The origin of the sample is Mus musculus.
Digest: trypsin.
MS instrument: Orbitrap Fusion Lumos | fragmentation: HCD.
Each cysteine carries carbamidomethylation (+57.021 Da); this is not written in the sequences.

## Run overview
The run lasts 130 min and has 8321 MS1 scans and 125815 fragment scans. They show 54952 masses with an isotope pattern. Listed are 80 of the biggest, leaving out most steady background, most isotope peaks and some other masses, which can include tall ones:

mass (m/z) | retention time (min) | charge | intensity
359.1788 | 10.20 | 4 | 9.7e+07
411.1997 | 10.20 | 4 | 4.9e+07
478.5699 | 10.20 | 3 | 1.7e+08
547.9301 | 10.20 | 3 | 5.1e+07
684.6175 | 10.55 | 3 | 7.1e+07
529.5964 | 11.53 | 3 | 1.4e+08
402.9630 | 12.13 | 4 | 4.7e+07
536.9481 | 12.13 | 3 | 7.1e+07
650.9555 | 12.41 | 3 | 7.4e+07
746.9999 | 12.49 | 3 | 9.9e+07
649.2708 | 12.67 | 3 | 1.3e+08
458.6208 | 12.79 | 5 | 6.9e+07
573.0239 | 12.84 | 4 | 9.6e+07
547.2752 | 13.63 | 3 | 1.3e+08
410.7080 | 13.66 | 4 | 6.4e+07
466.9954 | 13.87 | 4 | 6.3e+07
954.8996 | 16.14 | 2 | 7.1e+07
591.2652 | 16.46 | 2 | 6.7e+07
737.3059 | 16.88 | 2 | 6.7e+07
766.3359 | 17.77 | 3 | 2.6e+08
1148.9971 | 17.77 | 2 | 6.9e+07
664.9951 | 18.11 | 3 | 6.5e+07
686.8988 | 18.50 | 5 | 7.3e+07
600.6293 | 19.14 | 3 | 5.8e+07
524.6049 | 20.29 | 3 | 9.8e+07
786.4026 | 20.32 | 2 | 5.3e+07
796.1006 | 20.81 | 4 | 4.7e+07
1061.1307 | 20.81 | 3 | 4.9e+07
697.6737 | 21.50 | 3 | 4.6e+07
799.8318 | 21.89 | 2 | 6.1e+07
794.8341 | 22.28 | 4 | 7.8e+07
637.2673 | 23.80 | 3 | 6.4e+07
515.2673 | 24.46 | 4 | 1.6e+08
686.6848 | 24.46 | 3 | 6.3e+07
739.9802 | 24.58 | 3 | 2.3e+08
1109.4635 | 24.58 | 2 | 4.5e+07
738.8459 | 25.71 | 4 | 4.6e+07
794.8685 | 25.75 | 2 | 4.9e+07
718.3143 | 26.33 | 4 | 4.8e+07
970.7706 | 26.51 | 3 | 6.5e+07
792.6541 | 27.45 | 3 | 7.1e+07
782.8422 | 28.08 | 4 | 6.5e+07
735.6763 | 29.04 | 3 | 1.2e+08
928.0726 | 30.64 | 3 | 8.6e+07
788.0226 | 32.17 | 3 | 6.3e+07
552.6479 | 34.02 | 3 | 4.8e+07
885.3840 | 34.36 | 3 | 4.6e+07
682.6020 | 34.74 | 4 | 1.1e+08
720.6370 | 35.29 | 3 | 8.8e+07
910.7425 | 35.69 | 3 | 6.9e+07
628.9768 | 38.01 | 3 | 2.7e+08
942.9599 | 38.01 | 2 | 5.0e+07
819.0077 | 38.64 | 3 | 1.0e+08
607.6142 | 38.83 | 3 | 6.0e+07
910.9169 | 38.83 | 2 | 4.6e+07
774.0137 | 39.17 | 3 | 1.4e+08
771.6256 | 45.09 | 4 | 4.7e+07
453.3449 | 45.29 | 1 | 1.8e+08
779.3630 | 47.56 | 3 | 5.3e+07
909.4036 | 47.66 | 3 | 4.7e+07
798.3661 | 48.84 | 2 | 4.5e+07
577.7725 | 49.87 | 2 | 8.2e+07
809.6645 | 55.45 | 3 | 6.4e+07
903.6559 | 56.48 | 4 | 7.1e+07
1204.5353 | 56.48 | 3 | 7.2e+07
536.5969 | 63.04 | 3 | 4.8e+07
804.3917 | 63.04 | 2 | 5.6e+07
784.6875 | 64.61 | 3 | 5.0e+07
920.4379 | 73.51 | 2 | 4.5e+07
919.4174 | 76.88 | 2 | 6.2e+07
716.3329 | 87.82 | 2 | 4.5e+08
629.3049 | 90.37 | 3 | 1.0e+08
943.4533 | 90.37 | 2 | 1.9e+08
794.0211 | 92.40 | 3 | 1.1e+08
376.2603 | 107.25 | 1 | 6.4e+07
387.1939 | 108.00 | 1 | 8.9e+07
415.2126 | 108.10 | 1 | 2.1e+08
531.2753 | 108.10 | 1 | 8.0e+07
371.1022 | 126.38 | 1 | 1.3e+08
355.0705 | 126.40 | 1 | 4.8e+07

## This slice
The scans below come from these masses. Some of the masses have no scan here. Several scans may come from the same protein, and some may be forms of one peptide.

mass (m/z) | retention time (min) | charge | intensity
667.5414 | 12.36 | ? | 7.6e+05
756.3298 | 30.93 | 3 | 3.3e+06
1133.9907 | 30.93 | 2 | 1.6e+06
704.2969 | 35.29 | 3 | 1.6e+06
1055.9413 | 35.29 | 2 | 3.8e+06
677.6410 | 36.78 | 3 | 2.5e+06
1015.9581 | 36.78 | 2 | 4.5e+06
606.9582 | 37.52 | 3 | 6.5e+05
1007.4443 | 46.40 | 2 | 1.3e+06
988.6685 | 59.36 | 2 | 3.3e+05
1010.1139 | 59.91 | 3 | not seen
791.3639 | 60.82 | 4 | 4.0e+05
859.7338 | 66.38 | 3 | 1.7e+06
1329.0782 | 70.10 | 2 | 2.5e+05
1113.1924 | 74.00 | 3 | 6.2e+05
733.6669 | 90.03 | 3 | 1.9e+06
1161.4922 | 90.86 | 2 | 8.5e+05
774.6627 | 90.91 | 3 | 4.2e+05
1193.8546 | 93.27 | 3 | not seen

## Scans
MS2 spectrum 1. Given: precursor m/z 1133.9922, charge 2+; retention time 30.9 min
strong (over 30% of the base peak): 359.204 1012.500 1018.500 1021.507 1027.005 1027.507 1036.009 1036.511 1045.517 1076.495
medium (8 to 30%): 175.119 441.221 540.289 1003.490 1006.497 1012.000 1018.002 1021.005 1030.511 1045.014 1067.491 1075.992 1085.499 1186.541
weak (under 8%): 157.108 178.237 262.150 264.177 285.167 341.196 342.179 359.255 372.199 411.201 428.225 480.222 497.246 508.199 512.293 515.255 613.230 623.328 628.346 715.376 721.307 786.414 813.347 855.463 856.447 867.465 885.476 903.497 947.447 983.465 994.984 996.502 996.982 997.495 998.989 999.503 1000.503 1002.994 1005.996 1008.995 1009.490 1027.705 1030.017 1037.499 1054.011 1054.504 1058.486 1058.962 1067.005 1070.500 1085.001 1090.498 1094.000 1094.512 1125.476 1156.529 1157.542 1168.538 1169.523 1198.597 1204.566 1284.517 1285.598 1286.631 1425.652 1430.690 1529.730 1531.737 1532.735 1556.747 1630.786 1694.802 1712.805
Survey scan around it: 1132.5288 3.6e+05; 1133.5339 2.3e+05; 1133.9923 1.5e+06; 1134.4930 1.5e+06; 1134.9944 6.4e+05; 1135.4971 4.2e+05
Labelled peaks: 157.108: y1-18, 175.119: y1, 262.150: y2, 285.167: b2, 341.196: y3-18, 342.179: y3-17, 359.204: y3, 372.199: b3, 428.225: y4-98, 441.221: b4-98, 508.199: y4-18, 515.255: y5-98, 540.289: b5-98, 613.230: y5, 628.346: y6-98, 715.376: y7-98, 721.307: y13^2+, 786.414: y8-98, 813.347: y7, 885.476: y9-98, 983.465: y9, 1000.503: y10-98, 1085.001: p-98^2+, 1125.476: p-17^2+, 1186.541: b11-98, 1284.517: b11, 1285.598: b12-98, 1430.690: y14-98, 1531.737: y15-98, 1532.735: y15-98 isotope, 1556.747: b15-98, 1630.786: y16-98
Suggested sequence: RQSS[+79.9663]VTSQSQDVASLSS[+79.9663]PSR
Certainty: 0.85
Could also be: RQSS[+79.9663]VTSQSQDVASLS[+79.9663]SPSR (prob. 0.05)
Source protein: Calcium-transporting ATPase (Atp2b2, S4R1C4)

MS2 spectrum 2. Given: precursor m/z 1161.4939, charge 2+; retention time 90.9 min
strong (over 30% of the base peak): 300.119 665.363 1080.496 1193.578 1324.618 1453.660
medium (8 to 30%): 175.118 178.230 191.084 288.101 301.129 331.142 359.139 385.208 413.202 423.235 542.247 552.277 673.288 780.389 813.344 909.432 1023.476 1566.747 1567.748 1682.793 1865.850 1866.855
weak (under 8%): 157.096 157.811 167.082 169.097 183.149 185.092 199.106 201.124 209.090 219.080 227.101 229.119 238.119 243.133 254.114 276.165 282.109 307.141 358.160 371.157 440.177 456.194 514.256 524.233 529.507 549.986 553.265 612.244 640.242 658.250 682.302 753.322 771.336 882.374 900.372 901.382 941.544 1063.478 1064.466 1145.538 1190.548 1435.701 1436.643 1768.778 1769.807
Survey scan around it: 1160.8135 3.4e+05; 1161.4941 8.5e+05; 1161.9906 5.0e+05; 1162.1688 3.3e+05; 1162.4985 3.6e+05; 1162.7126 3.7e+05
Labelled peaks: 157.096: internal PS-28, 167.082: internal PS-18, 169.097: internal AP, 175.118: y1, 185.092: internal PS, 191.084: a2, 201.124: internal DL-28, 219.080: b2, 229.119: internal DL, 243.133: internal LE, 276.165: y2, 282.109: internal PSD-18, 288.101: b3-98, 300.119: internal PSD, 358.160: internal DLE, 359.139: b4-98, 371.157: internal APSD, 413.202: internal PSDL, 423.235: y3, 456.194: b5-98, 542.247: internal PSDLE, 552.277: y4, 658.250: b7-98, 665.363: y5, 673.288: internal PSDLEM, 771.336: b8-98, 780.389: y6, 900.372: b9-98, 909.432: y7, 1023.476: y8, 1063.478: y9-17, 1080.496: y9, 1193.578: y10, 1324.618: y11, 1436.643: y12-17, 1453.660: y12, 1566.747: y13, 1567.748: y13 isotope, 1865.850: y16, 1866.855: y16 isotope
Suggested sequence: SMS[+79.9663]APSDLEMIGNEDLEFTR
Certainty: 0.95
Source protein: HECT domain E3 ubiquitin protein ligase 4 (Hectd4, E9Q2E4)

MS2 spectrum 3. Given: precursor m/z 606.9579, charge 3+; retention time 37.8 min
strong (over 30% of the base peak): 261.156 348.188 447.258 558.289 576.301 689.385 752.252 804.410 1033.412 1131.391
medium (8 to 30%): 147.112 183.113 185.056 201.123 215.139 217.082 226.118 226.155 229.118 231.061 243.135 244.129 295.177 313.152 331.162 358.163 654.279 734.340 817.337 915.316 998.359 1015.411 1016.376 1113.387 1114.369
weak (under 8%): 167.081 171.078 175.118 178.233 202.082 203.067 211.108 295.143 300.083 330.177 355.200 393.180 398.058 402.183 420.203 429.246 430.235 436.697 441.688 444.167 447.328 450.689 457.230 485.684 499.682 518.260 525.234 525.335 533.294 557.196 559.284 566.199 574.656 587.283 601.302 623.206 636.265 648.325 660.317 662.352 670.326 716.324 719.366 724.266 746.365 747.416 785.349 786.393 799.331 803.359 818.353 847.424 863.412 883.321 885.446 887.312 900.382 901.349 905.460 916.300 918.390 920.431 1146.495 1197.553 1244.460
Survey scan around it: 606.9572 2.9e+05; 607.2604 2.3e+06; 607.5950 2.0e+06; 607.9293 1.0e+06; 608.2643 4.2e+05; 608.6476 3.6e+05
Labelled peaks: 147.112: y1, 420.203: y4, 429.246: b9-98^2+, 525.335: b5-98, 533.294: y5, 648.325: y6, 719.366: y7, 863.412: y9, 920.431: y10
Suggested sequence: S[+79.9663]KTLLSTSGGSADIDASK selected as M+1
Certainty: 0.55
Could also be: SKTLLS[+79.9663]TSGGSADIDASK selected as M+1 (prob. 0.10); SKT[+79.9663]LLSTSGGSADIDASK selected as M+1 (prob. 0.05)
Source protein: Volume-regulated anion channel subunit LRRC8B (Lrrc8b, Q5DU41), if the peptide is right

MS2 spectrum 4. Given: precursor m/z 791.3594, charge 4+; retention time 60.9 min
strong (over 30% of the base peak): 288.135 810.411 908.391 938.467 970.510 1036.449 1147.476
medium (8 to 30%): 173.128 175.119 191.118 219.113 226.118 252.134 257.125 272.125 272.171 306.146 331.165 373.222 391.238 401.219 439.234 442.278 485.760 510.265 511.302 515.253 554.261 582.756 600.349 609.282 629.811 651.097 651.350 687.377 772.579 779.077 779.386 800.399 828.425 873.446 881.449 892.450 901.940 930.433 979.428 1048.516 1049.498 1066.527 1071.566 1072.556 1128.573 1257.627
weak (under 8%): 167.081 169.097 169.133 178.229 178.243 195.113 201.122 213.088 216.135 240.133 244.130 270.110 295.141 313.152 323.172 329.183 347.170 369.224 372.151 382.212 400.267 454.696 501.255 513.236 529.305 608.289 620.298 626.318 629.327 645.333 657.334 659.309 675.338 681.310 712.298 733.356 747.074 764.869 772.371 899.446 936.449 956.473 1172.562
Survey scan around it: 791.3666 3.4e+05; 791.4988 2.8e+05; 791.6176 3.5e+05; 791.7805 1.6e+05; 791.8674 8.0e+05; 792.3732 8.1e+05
Labelled peaks: 175.119: y1, 216.135: b2, 270.110: internal DPG, 272.125: internal DGV, 272.171: y2, 313.152: b3-18, 329.183: internal AEK, 331.165: b3, 372.151: internal NQE, 400.267: y3, 485.760: y8^2+, 511.302: y4-18, 529.305: y4, 554.261: b6-98, 600.349: y5, 620.298: y11-18^2+, 629.327: y11^2+, 687.377: y6, 764.869: y14^2+, 800.399: y15^2+, 873.446: y7, 892.450: b9-98, 970.510: y8, 1071.566: y9, 1128.573: y10, 1257.627: y11
Suggested sequence: SKDPGS[+79.9663]PQLNQEAMADGVEGTPWSAEKPR
Certainty: 0.95
Source protein: CapZ-interacting protein (Rcsd1, Q3UZA1)

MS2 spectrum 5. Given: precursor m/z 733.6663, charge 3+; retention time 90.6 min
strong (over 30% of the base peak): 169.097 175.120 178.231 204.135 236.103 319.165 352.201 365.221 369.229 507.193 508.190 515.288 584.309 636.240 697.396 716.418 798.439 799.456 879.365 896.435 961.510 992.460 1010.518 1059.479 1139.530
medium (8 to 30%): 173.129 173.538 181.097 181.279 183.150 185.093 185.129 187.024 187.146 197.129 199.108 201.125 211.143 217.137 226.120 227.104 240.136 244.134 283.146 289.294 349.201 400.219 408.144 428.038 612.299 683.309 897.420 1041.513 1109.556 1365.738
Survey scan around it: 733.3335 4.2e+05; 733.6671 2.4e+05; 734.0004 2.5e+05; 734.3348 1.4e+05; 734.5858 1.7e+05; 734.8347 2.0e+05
Labelled peaks: 204.135: y2, 226.120: b2-18, 227.104: b2-17, 244.134: b2, 319.165: y3, 349.201: y7-98^2+, 400.219: y4-18, 408.144: internal YDE, 507.193: internal PMYD, 515.288: y5, 584.309: y6-98, 636.240: internal PMYDE, 697.396: y7-98, 798.439: y8-98, 879.365: b7, 896.435: y8, 961.510: y9-98, 992.460: b8, 1059.479: y9, 1139.530: b9
Suggested sequence: DKPMYDEIFYTLS[+79.9663]PVDGK selected as M+1
Certainty: 0.95
Source protein: EH domain-containing protein 3 (Ehd3, Q9QXY6)

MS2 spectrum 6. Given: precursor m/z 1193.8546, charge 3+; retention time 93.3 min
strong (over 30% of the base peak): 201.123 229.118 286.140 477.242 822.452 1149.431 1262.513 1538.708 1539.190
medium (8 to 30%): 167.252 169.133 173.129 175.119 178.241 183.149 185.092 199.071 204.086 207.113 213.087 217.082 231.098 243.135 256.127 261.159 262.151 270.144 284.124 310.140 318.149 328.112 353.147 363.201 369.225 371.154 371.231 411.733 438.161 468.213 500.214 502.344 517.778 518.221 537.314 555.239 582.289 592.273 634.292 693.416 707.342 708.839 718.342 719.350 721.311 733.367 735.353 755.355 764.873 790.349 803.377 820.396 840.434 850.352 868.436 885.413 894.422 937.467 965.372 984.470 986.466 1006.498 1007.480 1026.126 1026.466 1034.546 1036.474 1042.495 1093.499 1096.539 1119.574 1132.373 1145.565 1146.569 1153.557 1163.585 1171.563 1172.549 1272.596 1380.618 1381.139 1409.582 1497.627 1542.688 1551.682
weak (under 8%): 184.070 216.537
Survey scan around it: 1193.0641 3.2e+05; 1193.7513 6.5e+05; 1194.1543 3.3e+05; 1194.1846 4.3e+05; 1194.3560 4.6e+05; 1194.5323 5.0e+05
Labelled peaks: 175.119: y1, 201.123: a2, 229.118: b2, 262.151: y2, 286.140: b3, 310.140: internal PPD, 363.201: y3, 371.154: internal PDSA, 477.242: y4, 555.239: internal PPDSAS, 592.273: y5, 721.311: y6, 850.352: y7, 965.372: y8, 1132.373: y9, 1149.431: y10-98, 1262.513: y11-98, 1409.582: y12-98
Suggested sequence: DLGLPPDSASTVLSSELESSSFIDS[+79.9663]DEEDNTSR
Certainty: 0.90
Source protein: Segment polarity protein dishevelled homolog DVL-1 (Dvl1, P51141)

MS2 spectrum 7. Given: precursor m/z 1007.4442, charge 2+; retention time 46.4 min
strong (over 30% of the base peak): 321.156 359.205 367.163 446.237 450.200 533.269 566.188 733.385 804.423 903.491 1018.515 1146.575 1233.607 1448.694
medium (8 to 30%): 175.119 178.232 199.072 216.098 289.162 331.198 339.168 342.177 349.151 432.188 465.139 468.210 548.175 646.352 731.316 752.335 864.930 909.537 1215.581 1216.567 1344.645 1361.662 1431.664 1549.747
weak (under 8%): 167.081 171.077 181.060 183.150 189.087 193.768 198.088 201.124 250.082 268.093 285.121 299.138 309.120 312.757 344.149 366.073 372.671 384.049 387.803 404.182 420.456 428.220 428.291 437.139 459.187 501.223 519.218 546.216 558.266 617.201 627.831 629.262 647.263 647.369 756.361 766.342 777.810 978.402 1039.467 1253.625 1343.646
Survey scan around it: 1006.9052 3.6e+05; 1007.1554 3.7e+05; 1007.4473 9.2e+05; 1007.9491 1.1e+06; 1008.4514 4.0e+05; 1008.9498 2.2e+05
Labelled peaks: 171.077: a2, 175.119: y1, 181.060: b2-18, 189.087: internal TS, 198.088: internal SQ-18, 199.072: b2, 201.124: internal VT, 216.098: internal SQ, 268.093: b3-98, 342.177: y3-17, 359.205: y3, 366.073: b3, 367.163: b4-98, 428.220: y4-18, 446.237: y4, 459.187: internal QSQD, 465.139: b4, 468.210: b5-98, 533.269: y5, 548.175: b5-18, 566.188: b5, 646.352: y6, 733.385: y7, 804.423: y8, 903.491: y9, 1018.515: y10, 1146.575: y11, 1233.607: y12, 1343.646: y13-18, 1344.645: y13-17, 1361.662: y13, 1431.664: y14-17, 1448.694: y14, 1549.747: y15
Suggested sequence: [-17.0265]-QSS[+79.9663]VTSQSQDVASLSSPSR
Certainty: 0.85
Could also be: [-17.0265]-QS[+79.9663]SVTSQSQDVASLSSPSR (prob. 0.10)
Source protein: Calcium-transporting ATPase (Atp2b2, S4R1C4)

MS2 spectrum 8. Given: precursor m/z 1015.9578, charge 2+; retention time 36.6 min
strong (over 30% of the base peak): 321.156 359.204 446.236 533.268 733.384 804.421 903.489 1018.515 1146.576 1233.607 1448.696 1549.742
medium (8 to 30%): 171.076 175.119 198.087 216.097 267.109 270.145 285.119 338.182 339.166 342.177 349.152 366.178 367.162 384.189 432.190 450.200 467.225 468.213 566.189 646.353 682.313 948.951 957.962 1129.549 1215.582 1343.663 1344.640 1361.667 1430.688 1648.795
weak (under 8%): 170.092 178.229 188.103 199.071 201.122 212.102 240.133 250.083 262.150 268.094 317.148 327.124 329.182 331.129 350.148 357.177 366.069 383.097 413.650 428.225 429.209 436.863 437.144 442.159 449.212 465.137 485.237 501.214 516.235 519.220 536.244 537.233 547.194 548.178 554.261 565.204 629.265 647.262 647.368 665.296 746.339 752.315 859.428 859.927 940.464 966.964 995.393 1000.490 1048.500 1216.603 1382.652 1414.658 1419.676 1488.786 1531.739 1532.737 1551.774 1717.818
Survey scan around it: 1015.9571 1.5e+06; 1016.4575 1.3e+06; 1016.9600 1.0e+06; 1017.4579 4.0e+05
Against scan 7, this peptide measures about 17.03 Da heavier. The peaks in common include scan 7's y8, y9, y10, y11, y12, y13, y14 and y15. Shifted by that mass: that scan's b2 to 216.097, b3 to 383.097.
Labelled peaks: 175.119: y1, 188.103: a2, 198.087: b2-18, 199.071: b2-17, 201.122: internal VT, 216.097: b2, 262.150: y2, 285.119: b3-98, 317.148: internal TSQ, 342.177: y3-17, 359.204: y3, 366.069: b3-17, 383.097: b3, 384.189: b4-98, 428.225: y4-18, 429.209: y4-17, 446.236: y4, 465.137: b4-17, 485.237: b5-98, 533.268: y5, 565.204: b5-18, 566.189: b5-17, 646.353: y6, 733.384: y7, 804.421: y8, 859.428: y17-98^2+, 859.927: y17-98^2+ isotope, 903.489: y9, 966.964: p-98^2+, 1018.515: y10, 1129.549: y11-17, 1146.576: y11, 1233.607: y12, 1343.663: y13-18, 1344.640: y13-17, 1361.667: y13, 1430.688: y14-18, 1448.696: y14, 1531.739: y15-18, 1532.737: y15-18 isotope, 1549.742: y15
Suggested sequence: QSS[+79.9663]VTSQSQDVASLSSPSR
Certainty: 0.98
Source protein: Calcium-transporting ATPase (Atp2b2, S4R1C4)

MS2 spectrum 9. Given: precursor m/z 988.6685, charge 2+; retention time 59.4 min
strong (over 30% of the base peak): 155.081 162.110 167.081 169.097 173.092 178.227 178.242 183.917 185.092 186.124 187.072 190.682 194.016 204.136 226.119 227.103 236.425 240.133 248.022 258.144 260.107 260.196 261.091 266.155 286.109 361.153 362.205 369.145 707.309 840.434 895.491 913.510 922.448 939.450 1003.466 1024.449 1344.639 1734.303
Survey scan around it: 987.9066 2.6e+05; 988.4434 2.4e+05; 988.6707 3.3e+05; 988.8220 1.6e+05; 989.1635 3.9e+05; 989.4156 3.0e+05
Labelled peaks: no ion series assigned
Suggested sequence: no confident match

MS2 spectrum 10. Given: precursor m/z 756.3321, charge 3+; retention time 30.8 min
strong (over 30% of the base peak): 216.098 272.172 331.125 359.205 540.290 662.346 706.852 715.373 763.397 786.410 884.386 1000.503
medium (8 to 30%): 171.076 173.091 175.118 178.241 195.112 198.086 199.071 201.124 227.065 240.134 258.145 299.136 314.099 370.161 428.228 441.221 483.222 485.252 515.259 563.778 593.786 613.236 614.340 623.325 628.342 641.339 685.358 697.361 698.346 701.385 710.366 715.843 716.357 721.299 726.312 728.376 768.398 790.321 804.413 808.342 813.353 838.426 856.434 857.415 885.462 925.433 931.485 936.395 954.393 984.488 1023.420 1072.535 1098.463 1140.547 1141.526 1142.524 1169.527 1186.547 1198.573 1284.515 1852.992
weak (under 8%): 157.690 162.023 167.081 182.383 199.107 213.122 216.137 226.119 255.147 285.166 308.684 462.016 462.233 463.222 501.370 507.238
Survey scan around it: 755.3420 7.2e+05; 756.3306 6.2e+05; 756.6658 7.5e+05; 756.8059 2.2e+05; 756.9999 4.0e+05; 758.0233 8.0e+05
The same neutral mass as scan 1, at another charge and at about the same time. Recurring here: that scan's b2, b11, y1, y3, y5 and y7.
Labelled peaks: 175.118: y1, 198.086: internal QS-18, 201.124: internal VT, 216.098: internal QS, 240.134: internal VAS-18, 258.145: internal VAS, 285.166: b2, 331.125: internal SQD, 359.205: y3, 370.161: b6^2+, 428.228: y4-98, 441.221: b4-98, 483.222: y9-18^2+, 515.259: y5-98, 540.290: b5-98, 593.786: b11-98^2+, 613.236: y5, 628.342: y6-98, 641.339: b6-98, 715.373: y7-98, 715.843: y14-98^2+, 721.299: b6-18, 726.312: y6, 728.376: b7-98, 786.410: y8-98, 808.342: b7-18, 813.353: y7, 856.434: b8-98, 884.386: y8, 885.462: y9-98, 936.395: b8-18, 954.393: b8, 1000.503: y10-98, 1023.420: b9-18, 1098.463: y10, 1186.547: b11-98, 1284.515: b11
Suggested sequence: RQSS[+79.9663]VTSQSQDVASLSS[+79.9663]PSR
Certainty: 0.55
Could also be: RQS[+79.9663]SVTSQSQDVASLSS[+79.9663]PSR (prob. 0.40)
Source protein: Calcium-transporting ATPase (Atp2b2, S4R1C4)

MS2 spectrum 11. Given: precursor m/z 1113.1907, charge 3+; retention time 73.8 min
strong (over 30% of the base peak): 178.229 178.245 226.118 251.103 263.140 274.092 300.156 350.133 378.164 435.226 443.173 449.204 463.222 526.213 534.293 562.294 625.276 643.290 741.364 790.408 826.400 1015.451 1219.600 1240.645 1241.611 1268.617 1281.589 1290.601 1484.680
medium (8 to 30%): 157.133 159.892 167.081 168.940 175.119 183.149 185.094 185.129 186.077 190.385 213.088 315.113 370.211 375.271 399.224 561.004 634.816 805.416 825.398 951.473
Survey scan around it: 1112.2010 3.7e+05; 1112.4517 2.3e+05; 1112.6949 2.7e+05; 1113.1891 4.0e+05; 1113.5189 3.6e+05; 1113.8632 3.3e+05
Labelled peaks: 157.133: a2, 185.129: b2, 300.156: b3, 315.113: internal PGC, 350.133: internal ADY, 435.226: a4, 443.173: internal PGCQ, 449.204: internal ADYV, 463.222: b4, 534.293: a5, 562.294: b5, 634.816: y11^2+, 643.290: internal PGCQTV, 741.364: y6, 1268.617: y11, 1484.680: y13
Suggested sequence: LADYVVPGCQTVLS[+79.9663]PTASEPDTTLTKTS[+79.9663]PK selected as M+1
Certainty: 0.30
Could also be: LADYVVPGCQTVLSPTAS[+79.9663]EPDTTLTKTS[+79.9663]PK selected as M+1 (prob. 0.05)
Source protein: HECT domain E3 ubiquitin protein ligase 4 (Hectd4, E9Q2E4), if the peptide is right

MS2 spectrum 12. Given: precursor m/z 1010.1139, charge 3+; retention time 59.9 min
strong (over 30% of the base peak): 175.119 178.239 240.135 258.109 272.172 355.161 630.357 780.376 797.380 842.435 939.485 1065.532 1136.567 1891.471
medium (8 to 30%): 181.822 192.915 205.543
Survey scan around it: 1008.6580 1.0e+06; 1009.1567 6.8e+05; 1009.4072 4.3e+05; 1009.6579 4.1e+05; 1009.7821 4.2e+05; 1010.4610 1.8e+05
Labelled peaks: 175.119: y1, 258.109: internal QE, 272.172: y2, 630.357: y6, 842.435: y8, 939.485: y9, 1065.532: y11-98, 1136.567: y12-98
Suggested sequence: GSWPHPTGLDGGSGETQEAGS[+79.9663]PPDLASSPR selected as M+1
Certainty: 0.60
Source protein: Transmembrane protein 200C (Tmem200c, J3QK46), if the peptide is right

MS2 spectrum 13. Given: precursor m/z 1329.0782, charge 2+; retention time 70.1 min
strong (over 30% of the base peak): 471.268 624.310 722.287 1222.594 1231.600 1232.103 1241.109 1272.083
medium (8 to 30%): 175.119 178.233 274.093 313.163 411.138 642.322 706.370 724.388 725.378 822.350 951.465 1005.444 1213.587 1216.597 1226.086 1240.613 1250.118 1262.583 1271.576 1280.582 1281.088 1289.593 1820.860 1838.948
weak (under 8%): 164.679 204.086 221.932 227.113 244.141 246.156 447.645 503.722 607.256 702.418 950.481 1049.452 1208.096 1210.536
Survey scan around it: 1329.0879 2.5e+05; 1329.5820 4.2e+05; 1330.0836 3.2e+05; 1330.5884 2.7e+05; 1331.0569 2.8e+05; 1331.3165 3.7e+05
Labelled peaks: 175.119: y1, 227.113: b2-17, 244.141: b2, 246.156: y2, 313.163: b3-98, 411.138: b3, 471.268: y5, 607.256: b5, 624.310: b6-98, 722.287: b6, 822.350: y8, 1005.444: b9
Suggested sequence: SRS[+79.9663]PVDSPVPASMFAPEPSS[+79.9663]PGAAR
Certainty: 0.80
Could also be: SRS[+79.9663]PVDSPVPASMFAPEPS[+79.9663]SPGAAR (prob. 0.05)
Source protein: GTP-binding protein 1 (Gtpbp1, O08582)

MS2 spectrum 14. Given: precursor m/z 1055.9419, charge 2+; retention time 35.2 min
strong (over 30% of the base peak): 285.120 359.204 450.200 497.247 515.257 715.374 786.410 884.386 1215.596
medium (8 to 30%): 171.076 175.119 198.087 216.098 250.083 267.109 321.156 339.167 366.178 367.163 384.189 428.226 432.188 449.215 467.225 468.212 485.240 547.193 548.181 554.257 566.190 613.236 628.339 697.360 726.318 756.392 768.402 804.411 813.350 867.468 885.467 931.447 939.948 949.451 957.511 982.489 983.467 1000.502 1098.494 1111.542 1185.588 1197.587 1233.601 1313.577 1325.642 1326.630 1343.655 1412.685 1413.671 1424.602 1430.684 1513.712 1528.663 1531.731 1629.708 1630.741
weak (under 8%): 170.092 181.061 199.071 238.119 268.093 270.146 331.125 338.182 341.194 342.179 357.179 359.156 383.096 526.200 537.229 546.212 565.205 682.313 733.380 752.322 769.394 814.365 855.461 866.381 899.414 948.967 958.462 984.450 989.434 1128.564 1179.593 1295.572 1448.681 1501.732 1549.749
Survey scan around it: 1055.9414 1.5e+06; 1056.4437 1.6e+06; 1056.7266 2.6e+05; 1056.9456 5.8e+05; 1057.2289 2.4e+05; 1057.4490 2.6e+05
Compared with scan 8, this peptide measures about 79.97 Da heavier. Recurring here: scan 8's b2, b3, y1 and y3. Moved by the same mass: scan 8's y4 to 526.200, y5 to 613.236, y6 to 726.318, y7 to 813.350, y8 to 884.386.
Labelled peaks: 175.119: y1, 198.087: b2-18, 199.071: b2-17, 216.098: b2, 285.120: b3-98, 331.125: internal SQD, 341.194: y3-18, 342.179: y3-17, 359.204: y3, 383.096: b3, 384.189: b4-98, 428.226: y4-98, 485.240: b5-98, 515.257: y5-98, 526.200: y4, 565.205: b5-18, 566.190: b5-17, 613.236: y5, 628.339: y6-98, 715.374: y7-98, 726.318: y6, 786.410: y8-98, 813.350: y7, 866.381: y8-18, 884.386: y8, 899.414: y17-98^2+, 983.467: y9, 1000.502: y10-98, 1098.494: y10, 1128.564: y11-98, 1215.596: y12-98, 1295.572: y12-18, 1313.577: y12, 1343.655: y13-98, 1424.602: y13-17, 1430.684: y14-98, 1528.663: y14, 1531.731: y15-98, 1629.708: y15
Suggested sequence: QSS[+79.9663]VTSQSQDVASLSS[+79.9663]PSR
Certainty: 0.95
Source protein: Calcium-transporting ATPase (Atp2b2, S4R1C4)

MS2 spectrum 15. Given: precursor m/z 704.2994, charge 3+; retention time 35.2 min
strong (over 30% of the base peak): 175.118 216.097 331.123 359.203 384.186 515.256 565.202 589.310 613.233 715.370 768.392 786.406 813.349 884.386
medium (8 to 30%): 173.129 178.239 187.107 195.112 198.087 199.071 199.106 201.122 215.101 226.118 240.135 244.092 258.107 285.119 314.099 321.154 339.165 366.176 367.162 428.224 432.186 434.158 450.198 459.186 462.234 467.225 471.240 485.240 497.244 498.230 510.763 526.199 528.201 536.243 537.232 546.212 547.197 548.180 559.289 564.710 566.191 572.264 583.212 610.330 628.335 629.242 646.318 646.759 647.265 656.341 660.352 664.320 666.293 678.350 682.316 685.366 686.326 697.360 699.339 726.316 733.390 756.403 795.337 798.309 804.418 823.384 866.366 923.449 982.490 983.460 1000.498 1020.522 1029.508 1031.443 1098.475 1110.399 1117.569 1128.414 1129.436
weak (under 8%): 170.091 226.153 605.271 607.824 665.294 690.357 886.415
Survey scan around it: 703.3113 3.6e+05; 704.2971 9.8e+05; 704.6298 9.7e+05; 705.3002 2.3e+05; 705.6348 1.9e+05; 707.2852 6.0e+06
Same neutral mass as scan 14, in a different charge state and at about the same time. Recurring here: scan 14's y3, y4, y5, y6, y7, y8, y9 and y10.
Labelled peaks: 173.129: internal VT-28, 175.118: y1, 187.107: internal DV-28, 198.087: b2-18, 199.071: b2-17, 201.122: internal VT, 215.101: internal DV, 216.097: b2, 244.092: internal QD, 285.119: b3-98, 331.123: internal SQD, 359.203: y3, 384.186: b4-98, 428.224: y4-98, 485.240: b5-98, 515.256: y5-98, 526.199: y4, 565.202: b5-18, 566.191: b5-17, 572.264: b6-98, 583.212: b5, 613.233: y5, 628.335: y6-98, 715.370: y7-98, 726.316: y6, 786.406: y8-98, 795.337: y7-18, 798.309: b7, 813.349: y7, 866.366: y8-18, 884.386: y8, 983.460: y9, 1000.498: y10-98, 1098.475: y10, 1110.399: b10-18, 1128.414: b10
Suggested sequence: QSS[+79.9663]VTSQSQDVASLSS[+79.9663]PSR
Certainty: 0.90
Source protein: Calcium-transporting ATPase (Atp2b2, S4R1C4)

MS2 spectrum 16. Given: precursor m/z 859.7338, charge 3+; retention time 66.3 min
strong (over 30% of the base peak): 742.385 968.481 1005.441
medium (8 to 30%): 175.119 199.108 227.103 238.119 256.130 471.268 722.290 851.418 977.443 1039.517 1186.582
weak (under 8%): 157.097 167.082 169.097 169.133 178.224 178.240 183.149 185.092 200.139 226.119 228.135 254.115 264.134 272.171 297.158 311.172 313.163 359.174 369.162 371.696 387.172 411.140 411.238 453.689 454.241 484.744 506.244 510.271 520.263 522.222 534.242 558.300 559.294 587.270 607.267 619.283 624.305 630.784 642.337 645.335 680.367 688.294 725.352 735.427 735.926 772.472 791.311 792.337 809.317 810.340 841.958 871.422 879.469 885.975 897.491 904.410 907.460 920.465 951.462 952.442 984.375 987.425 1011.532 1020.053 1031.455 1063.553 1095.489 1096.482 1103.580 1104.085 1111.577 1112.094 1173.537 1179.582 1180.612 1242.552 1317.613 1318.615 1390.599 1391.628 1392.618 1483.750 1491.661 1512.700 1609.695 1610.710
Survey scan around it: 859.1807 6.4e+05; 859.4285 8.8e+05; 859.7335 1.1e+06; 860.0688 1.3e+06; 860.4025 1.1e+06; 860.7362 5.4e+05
Labelled peaks: 157.097: internal SP-28, 167.082: internal SP-18, 169.097: internal PA, 175.119: y1, 185.092: internal SP, 199.108: internal PE-28, 226.119: internal PGA, 227.103: internal PE, 238.119: internal PAS-18, 256.130: internal PAS, 297.158: internal PGAA, 313.163: b3-98, 371.696: y8^2+, 387.172: internal PASM, 411.140: b3, 453.689: b8^2+, 454.241: y5-17, 471.268: y5, 484.744: y10^2+, 520.263: y11^2+, 534.242: internal PASMF, 558.300: y6, 587.270: b11^2+, 607.267: b5, 624.305: b6-98, 630.784: b12^2+, 645.335: y7, 722.290: b6, 725.352: y8-17, 742.385: y8, 791.311: b7-18, 809.317: b7, 871.422: y9, 907.460: b9-98, 951.462: y10-17, 968.481: y10, 977.443: a9, 987.425: b9-18, 1005.441: b9, 1039.517: y11, 1173.537: b11, 1186.582: y12, 1242.552: b12-18
Suggested sequence: SRS[+79.9663]PVDSPVPASMFAPEPSSPGAAR
Certainty: 0.90
Could also be: S[+79.9663]RSPVDSPVPASMFAPEPSSPGAAR (prob. 0.10)
Source protein: GTP-binding protein 1 (Gtpbp1, O08582)

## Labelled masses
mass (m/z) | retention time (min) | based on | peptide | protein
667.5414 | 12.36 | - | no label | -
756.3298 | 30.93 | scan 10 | RQSS[+79.9663]VTSQSQDVASLSS[+79.9663]PSR (site uncertain) | Atp2b2
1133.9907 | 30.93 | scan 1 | RQSS[+79.9663]VTSQSQDVASLSS[+79.9663]PSR (site uncertain) | Atp2b2
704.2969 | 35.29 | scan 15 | QSS[+79.9663]VTSQSQDVASLSS[+79.9663]PSR | Atp2b2
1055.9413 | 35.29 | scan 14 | QSS[+79.9663]VTSQSQDVASLSS[+79.9663]PSR | Atp2b2
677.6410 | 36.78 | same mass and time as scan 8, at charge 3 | QSS[+79.9663]VTSQSQDVASLSSPSR | Atp2b2
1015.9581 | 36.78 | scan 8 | QSS[+79.9663]VTSQSQDVASLSSPSR | Atp2b2
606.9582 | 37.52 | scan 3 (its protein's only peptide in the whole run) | S[+79.9663]KTLLSTSGGSADIDASK selected as M+1 (uncertain) | Lrrc8b, if the peptide is right (rests on one peptide)
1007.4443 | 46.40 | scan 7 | [-17.0265]-QSS[+79.9663]VTSQSQDVASLSSPSR (site uncertain) | Atp2b2
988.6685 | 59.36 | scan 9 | no label | -
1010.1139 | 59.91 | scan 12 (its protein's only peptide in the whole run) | GSWPHPTGLDGGSGETQEAGS[+79.9663]PPDLASSPR selected as M+1 (uncertain) | Tmem200c, if the peptide is right (rests on one peptide)
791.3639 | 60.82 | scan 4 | SKDPGS[+79.9663]PQLNQEAMADGVEGTPWSAEKPR | Rcsd1
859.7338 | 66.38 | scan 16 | SRS[+79.9663]PVDSPVPASMFAPEPSSPGAAR (site uncertain) | Gtpbp1
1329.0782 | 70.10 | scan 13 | SRS[+79.9663]PVDSPVPASMFAPEPSS[+79.9663]PGAAR (site uncertain) | Gtpbp1
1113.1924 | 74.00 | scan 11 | LADYVVPGCQTVLS[+79.9663]PTASEPDTTLTKTS[+79.9663]PK selected as M+1 (only a guess) | Hectd4, if the peptide is right
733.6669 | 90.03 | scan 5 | DKPMYDEIFYTLS[+79.9663]PVDGK selected as M+1 | Ehd3
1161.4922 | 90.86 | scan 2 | SMS[+79.9663]APSDLEMIGNEDLEFTR | Hectd4
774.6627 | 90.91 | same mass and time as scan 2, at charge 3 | SMS[+79.9663]APSDLEMIGNEDLEFTR | Hectd4
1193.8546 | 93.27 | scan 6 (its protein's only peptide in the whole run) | DLGLPPDSASTVLSSELESSSFIDS[+79.9663]DEEDNTSR | Dvl1 (rests on one peptide)

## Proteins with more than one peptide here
- Scans 1, 7, 8, 10, 14 and 15: 2 peptides of Calcium-transporting ATPase (Atp2b2, S4R1C4). These scans cover residues 1114-1133 of its 1154 residues.